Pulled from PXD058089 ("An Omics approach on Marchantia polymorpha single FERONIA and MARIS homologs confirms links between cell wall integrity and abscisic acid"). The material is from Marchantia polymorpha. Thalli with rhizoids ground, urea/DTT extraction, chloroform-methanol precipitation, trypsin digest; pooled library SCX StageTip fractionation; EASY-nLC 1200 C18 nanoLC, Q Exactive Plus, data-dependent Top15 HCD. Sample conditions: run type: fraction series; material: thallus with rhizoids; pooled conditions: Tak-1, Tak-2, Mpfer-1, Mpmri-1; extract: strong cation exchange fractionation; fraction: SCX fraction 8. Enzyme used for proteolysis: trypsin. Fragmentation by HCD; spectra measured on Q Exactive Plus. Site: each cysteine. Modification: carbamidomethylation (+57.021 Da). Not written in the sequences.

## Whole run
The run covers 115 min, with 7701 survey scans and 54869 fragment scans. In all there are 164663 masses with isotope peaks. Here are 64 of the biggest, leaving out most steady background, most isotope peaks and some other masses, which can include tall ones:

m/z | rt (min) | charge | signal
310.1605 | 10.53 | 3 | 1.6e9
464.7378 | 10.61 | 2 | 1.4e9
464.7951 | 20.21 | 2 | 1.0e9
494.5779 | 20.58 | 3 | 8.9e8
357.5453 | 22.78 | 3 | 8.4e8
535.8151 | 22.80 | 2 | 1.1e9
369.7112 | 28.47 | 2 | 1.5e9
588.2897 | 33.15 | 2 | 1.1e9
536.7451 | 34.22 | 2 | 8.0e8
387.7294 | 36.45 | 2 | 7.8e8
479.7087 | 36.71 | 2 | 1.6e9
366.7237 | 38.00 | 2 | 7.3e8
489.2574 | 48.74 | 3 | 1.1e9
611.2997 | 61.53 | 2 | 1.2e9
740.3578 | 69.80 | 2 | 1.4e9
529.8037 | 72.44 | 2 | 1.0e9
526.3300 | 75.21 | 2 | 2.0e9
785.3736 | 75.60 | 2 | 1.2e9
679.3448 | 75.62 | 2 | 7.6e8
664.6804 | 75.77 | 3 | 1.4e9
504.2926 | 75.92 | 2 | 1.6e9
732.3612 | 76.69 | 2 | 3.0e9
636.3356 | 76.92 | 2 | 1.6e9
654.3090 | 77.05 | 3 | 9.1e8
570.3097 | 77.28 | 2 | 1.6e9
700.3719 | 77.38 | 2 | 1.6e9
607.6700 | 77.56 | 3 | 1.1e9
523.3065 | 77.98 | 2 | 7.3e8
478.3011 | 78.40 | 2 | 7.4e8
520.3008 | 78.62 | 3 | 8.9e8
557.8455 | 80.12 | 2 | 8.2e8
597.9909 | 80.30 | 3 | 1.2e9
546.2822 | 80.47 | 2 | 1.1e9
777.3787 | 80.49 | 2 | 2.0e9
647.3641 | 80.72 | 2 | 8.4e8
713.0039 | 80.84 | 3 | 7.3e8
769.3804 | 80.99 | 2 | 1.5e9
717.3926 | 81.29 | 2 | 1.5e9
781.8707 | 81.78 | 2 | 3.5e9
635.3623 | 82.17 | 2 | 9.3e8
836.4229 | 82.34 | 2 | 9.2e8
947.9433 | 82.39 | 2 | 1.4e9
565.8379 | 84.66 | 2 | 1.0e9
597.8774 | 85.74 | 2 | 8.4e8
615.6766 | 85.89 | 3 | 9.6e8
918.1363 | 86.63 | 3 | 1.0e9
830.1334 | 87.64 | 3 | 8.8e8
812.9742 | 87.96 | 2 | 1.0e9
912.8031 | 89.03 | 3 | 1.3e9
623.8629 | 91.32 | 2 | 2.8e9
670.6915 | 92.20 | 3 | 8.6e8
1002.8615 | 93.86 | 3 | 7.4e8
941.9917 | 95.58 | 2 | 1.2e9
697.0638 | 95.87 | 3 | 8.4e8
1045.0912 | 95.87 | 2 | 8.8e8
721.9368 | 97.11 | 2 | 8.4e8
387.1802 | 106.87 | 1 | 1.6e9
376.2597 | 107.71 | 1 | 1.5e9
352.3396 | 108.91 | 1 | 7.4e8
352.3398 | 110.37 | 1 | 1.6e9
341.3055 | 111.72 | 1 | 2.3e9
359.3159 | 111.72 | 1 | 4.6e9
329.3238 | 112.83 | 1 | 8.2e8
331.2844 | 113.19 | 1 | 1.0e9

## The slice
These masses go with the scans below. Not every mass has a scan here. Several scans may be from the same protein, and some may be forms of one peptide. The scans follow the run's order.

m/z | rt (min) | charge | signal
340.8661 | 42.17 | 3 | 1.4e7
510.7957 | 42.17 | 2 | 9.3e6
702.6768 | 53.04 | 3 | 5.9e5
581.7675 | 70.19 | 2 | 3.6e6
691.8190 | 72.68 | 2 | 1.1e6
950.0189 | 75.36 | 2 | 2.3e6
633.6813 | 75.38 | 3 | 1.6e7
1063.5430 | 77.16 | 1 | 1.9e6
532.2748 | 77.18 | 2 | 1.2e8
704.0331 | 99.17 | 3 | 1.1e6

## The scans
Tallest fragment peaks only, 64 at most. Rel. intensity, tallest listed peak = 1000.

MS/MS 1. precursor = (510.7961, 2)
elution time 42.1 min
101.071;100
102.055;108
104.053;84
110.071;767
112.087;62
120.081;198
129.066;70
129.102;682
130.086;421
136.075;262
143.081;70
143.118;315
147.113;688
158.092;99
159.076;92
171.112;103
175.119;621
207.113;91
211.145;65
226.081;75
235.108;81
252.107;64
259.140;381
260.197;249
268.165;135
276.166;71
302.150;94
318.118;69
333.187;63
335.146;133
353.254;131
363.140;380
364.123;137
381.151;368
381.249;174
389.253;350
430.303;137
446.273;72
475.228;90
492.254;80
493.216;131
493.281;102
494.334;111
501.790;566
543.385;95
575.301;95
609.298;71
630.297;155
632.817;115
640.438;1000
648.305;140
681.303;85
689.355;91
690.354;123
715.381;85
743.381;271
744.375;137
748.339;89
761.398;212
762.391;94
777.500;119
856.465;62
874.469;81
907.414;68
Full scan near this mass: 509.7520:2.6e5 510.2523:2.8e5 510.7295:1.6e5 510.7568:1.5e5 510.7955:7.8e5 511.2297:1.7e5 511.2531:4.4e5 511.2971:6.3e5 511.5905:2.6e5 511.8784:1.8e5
Assignments: y1 (147.113) | y2 (260.197) | y4 (430.303) | y5 (543.385) | y6 (640.438) | y7 (777.500) | y7++ (389.253) | y8++ (446.273) | b3 (381.151) | b6 (648.305) | b7 (761.398) | b8 (874.469) | y1-H2O (129.102) | y1-NH3 (130.086) | b2-H2O (226.081) | b3-H2O (363.140) | b3-NH3 (364.123) | b6-H2O (630.297) | b7-H2O (743.381) | b8-H2O (856.465) | a1 (102.055) | precursor-H2O++ (501.790) | internal LG-CO (143.118) | internal LG (171.112) | internal PL (211.145) | internal NH (252.107) | internal PLG (268.165) | internal PLGI (381.249) | internal PLGIL (494.334) | imm(H) (110.071)
Proposed peptides:
#1 ENHPLGILK: firm, 99%

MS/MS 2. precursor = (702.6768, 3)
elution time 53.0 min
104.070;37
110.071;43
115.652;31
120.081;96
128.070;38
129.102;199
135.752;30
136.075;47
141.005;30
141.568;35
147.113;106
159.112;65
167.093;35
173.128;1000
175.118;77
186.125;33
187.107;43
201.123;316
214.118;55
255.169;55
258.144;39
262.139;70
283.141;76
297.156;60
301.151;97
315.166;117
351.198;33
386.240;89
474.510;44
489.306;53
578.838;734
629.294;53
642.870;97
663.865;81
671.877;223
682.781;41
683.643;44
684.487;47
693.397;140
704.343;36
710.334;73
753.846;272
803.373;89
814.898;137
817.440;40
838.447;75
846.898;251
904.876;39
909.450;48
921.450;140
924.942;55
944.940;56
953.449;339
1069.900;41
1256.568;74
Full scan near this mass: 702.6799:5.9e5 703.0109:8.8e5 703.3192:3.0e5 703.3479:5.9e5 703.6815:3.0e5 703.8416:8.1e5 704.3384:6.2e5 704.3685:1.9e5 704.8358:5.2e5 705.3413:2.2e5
Assignments: y1 (147.113) | y2 (262.139) | y4 (489.306) | y6++ (351.198) | y7 (838.447) | y12++ (710.334) | y13++ (753.846) | y14++ (803.373) | y15++ (846.898) | y17++ (924.942) | y18++ (953.449) | b2 (201.123) | b3 (258.144) | b4 (315.166) | y1-H2O (129.102) | y15-CH4SO++ (814.898) | y18-CH4SO++ (921.450) | y18-NH3++ (944.940) | b4-H2O (297.156) | a2 (173.128) | internal VS-CO (159.112) | internal VS (187.107) | internal GGV (214.118) | internal GGVS (301.151) | imm(H) (110.071) | imm(Y) (136.075)
Proposed peptides:
#1 SLGGVSVSYAM[+15.9949]EAHPDKVDK: firm, 99%

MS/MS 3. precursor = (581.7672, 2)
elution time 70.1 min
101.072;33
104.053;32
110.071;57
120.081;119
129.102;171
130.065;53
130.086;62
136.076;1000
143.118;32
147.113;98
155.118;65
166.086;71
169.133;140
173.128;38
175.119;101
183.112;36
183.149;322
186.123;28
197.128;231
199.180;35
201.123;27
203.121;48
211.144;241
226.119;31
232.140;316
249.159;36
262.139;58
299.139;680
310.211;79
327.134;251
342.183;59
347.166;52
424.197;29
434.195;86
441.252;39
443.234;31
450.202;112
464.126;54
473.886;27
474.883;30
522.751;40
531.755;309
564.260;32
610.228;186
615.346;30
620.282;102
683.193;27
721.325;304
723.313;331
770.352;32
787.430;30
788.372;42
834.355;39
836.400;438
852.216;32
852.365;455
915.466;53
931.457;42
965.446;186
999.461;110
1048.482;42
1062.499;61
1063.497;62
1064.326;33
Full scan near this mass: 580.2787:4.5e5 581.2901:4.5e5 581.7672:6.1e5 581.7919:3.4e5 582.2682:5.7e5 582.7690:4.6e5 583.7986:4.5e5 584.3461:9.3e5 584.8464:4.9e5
Assignments: y1 (147.113) | y2 (262.139) | y4 (450.202) | y5 (610.228) | y6 (723.313) | y7 (836.400) | y8 (999.461) | b2 (327.134) | b6 (770.352) | y1-H2O (129.102) | y1-NH3 (130.086) | a2 (299.139) | internal CGMD (464.126) | imm(M) (104.053) | imm(Y) (136.076)
Proposed peptides:
#1 YYILCGMDK: firm, 99%

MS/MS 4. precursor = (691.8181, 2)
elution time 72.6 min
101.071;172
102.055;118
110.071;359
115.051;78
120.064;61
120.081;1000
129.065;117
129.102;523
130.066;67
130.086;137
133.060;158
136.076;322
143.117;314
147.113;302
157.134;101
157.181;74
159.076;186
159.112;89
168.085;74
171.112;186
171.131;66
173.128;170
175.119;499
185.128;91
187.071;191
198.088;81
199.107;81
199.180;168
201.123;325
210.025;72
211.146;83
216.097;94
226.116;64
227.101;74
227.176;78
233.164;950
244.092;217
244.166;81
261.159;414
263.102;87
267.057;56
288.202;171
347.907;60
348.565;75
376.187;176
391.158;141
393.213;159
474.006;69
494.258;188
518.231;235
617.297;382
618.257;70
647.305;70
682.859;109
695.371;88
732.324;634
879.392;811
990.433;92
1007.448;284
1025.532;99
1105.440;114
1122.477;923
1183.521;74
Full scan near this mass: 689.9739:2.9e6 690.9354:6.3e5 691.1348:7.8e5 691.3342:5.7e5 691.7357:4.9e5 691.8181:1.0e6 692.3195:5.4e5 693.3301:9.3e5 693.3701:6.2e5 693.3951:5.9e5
Assignments: y1 (175.119) | y4 (518.231) | y5 (617.297) | y6 (732.324) | y7 (879.392) | y8 (1007.448) | y9 (1122.477) | b2 (261.159) | b3 (376.187) | y8-NH3 (990.433) | y9-NH3 (1105.440) | a2 (233.164) | internal DQ-CO (216.097) | internal DQ (244.092) | internal FD (263.102) | internal FDQ (391.158) | imm(Q) (101.071) | imm(F) (120.081)
Proposed peptides:
#1 LFDQFDVNNDR: firm, 99%

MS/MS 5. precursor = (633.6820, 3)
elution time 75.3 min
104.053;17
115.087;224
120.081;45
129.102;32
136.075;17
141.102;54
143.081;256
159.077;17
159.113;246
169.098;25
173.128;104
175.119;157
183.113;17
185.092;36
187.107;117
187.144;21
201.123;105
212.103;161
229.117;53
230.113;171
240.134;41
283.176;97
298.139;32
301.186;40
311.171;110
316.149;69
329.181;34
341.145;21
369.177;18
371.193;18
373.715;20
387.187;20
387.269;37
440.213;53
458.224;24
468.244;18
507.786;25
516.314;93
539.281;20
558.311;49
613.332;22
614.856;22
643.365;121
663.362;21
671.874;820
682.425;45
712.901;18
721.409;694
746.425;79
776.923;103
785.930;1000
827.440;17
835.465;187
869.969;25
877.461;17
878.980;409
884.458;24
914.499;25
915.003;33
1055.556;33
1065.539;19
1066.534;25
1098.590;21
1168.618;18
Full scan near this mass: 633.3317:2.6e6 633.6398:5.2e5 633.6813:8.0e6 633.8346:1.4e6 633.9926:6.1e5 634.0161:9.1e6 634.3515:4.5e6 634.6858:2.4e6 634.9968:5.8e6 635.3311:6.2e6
Assignments: y1 (175.119) | y3 (387.269) | y4 (516.314) | y8++ (507.786) | y9++ (558.311) | y10++ (614.856) | y11++ (643.365) | y12++ (671.874) | y13++ (721.409) | y14++ (785.930) | y15++ (835.465) | y16++ (878.980) | y17++ (914.499) | b2 (143.081) | b3 (230.113) | b4 (329.181) | b5 (458.224) | y5-H2O (613.332) | y7-NH3 (884.458) | y9-NH3 (1098.590) | y12-NH3++ (663.362) | y13-NH3++ (712.901) | y14-H2O++ (776.923) | y16-H2O++ (869.969) | b3-H2O (212.103) | b4-H2O (311.171) | b5-H2O (440.213) | b6-H2O (539.281) | a2 (115.087) | a4 (301.186) | internal AS (159.077) | internal SV-CO (159.113) | internal SV-H2O (169.098) | internal SV (187.107) | internal VE-CO (201.123) | internal VE (229.117) | internal SVE-H2O (298.139) | internal SVE (316.149) | internal ASVE (387.187) | y17++ iso1 (915.003)
Proposed peptides:
#1 AASVEVGGLTLNRDEIVR: firm, 99%

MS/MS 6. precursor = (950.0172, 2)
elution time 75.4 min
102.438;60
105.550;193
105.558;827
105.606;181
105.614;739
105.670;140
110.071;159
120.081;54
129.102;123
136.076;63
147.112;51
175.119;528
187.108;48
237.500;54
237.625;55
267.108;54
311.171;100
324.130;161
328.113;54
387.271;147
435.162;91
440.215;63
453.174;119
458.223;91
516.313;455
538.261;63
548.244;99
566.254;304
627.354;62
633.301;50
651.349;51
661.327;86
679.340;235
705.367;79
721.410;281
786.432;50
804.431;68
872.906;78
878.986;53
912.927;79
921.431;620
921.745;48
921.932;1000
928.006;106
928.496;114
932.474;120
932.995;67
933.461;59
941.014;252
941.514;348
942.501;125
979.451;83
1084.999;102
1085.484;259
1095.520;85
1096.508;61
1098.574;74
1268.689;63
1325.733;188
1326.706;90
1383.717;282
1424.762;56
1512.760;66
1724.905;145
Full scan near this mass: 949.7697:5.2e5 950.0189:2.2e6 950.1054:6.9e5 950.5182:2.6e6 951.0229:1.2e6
The same neutral mass as scan 5, at another charge and at about the same time. The peaks in common include scan 5's b5, y1, y3, y4, y13++ and y16++.
Assignments: y1 (175.119) | y3 (387.271) | y4 (516.313) | y13++ (721.410) | y16++ (878.986) | b5 (458.223) | b13 (1268.689) | b14 (1383.717) | b15 (1512.760) | b17 (1724.905) | b4-H2O (311.171) | b5-H2O (440.215) | precursor-H2O++ (941.014) | precursor-H2O++ iso1 (941.514)
Proposed peptides:
#1 AASVEVGGLTLNRDEIVR: good, 90%

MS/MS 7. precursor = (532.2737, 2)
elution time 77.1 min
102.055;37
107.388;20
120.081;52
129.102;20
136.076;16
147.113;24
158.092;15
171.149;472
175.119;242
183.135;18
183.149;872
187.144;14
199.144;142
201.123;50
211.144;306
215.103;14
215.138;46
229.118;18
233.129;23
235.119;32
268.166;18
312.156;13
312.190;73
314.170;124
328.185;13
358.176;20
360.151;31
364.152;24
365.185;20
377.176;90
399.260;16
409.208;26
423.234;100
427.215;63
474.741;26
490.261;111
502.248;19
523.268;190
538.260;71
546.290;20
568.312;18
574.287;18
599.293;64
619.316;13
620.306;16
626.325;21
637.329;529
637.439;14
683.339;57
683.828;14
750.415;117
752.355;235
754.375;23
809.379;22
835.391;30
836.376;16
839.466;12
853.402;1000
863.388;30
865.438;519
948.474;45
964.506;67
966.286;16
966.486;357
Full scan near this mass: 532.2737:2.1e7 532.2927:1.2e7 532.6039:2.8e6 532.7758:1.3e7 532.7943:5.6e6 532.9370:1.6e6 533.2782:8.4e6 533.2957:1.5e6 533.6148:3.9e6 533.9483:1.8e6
Assignments: y1 (175.119) | y3 (377.176) | y4 (490.261) | y5 (637.329) | y6 (752.355) | y7 (853.402) | y8 (966.486) | b2 (211.144) | b3 (312.190) | b4 (427.215) | b5 (574.287) | y1-NH3 (158.092) | y3-NH3 (360.151) | y5-H2O (619.316) | y5-NH3 (620.306) | y7-H2O (835.391) | y7-NH3 (836.376) | y8-H2O (948.474) | y8-H2O++ (474.741) | b4-H2O (409.208) | a2 (183.149) | a5 (546.290) | precursor-H2O++ (523.268) | internal LT-CO (187.144) | internal LS (201.123) | internal LT (215.138) | internal TDF (364.152) | imm(F) (120.081)
Proposed peptides:
#1 PLTDFLSDR: firm, 99%

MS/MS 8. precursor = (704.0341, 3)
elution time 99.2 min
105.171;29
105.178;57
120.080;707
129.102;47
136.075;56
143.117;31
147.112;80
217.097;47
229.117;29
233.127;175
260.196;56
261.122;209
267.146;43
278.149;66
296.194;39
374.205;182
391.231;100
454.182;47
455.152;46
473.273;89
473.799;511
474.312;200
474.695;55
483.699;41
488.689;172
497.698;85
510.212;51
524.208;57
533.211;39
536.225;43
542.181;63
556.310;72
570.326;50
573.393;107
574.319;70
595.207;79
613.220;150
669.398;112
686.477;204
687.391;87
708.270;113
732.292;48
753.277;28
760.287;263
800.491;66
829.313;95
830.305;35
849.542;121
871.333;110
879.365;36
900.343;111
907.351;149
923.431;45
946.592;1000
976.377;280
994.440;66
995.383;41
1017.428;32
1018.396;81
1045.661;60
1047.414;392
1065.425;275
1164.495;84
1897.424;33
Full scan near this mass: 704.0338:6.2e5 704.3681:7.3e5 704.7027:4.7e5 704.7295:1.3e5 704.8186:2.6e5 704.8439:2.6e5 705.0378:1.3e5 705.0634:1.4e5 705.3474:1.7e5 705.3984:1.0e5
Assignments: y1 (147.112) | y2 (260.196) | y5 (573.393) | y6 (686.477) | y7 (849.542) | y8 (946.592) | y8++ (473.799) | y9 (1045.661) | b4 (455.152) | b5 (542.181) | b6 (613.220) | b7 (760.287) | b8 (907.351) | b8++ (454.182) | b9++ (497.698) | b10 (1065.425) | b10++ (533.211) | b11 (1164.495) | y1-H2O (129.102) | b6-H2O (595.207) | b9-H2O (976.377) | b9-H2O++ (488.689) | b10-H2O (1047.414) | b10-H2O++ (524.208) | a7 (732.292) | a8 (879.365) | internal PY-CO (233.127) | internal PY (261.122) | internal PYL (374.205) | internal VPYL (473.273) | internal PYLVT (574.319) | imm(F) (120.080) | imm(Y) (136.075)
Proposed peptides:
#1 DSDHSAFFSAVPYLVTLLK: firm, 99%

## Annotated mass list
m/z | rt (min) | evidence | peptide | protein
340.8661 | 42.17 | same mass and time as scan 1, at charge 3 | ENHPLGILK | phenylalanine--tRNA ligase (A0A176VW54)
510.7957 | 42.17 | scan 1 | ENHPLGILK | phenylalanine--tRNA ligase (A0A176VW54)
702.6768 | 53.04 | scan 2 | SLGGVSVSYAM[+15.9949]EAHPDKVDK | AB hydrolase-1 domain-containing protein (A0A2R6XBC5)
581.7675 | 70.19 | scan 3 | YYILCGMDK | AB hydrolase-1 domain-containing protein (A0A2R6XBC5)
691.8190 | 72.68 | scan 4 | LFDQFDVNNDR | EF-hand domain-containing protein (A0A176WQD5)
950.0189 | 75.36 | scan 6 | AASVEVGGLTLNRDEIVR | phenylalanine--tRNA ligase (A0A176VW54)
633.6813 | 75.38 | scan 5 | AASVEVGGLTLNRDEIVR | phenylalanine--tRNA ligase (A0A176VW54)
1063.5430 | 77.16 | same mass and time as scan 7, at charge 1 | PLTDFLSDR | AB hydrolase-1 domain-containing protein (A0A2R6XBC5)
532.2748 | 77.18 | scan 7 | PLTDFLSDR | AB hydrolase-1 domain-containing protein (A0A2R6XBC5)
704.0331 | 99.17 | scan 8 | DSDHSAFFSAVPYLVTLLK | AB hydrolase-1 domain-containing protein (A0A2R6XBC5)

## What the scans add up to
- Scans 1, 5 and 6: 2 peptides of phenylalanine--tRNA ligase (AXG93_4102s1080, A0A176VW54). These scans cover residues 82-99 and 123-131 of its 504 residues.
- Scans 2, 3, 7 and 8: 4 peptides of AB hydrolase-1 domain-containing protein (MARPO_0025s0077, A0A2R6XBC5). These scans cover residues 104-112, 125-144, 242-250 and 274-292 of its 298 residues.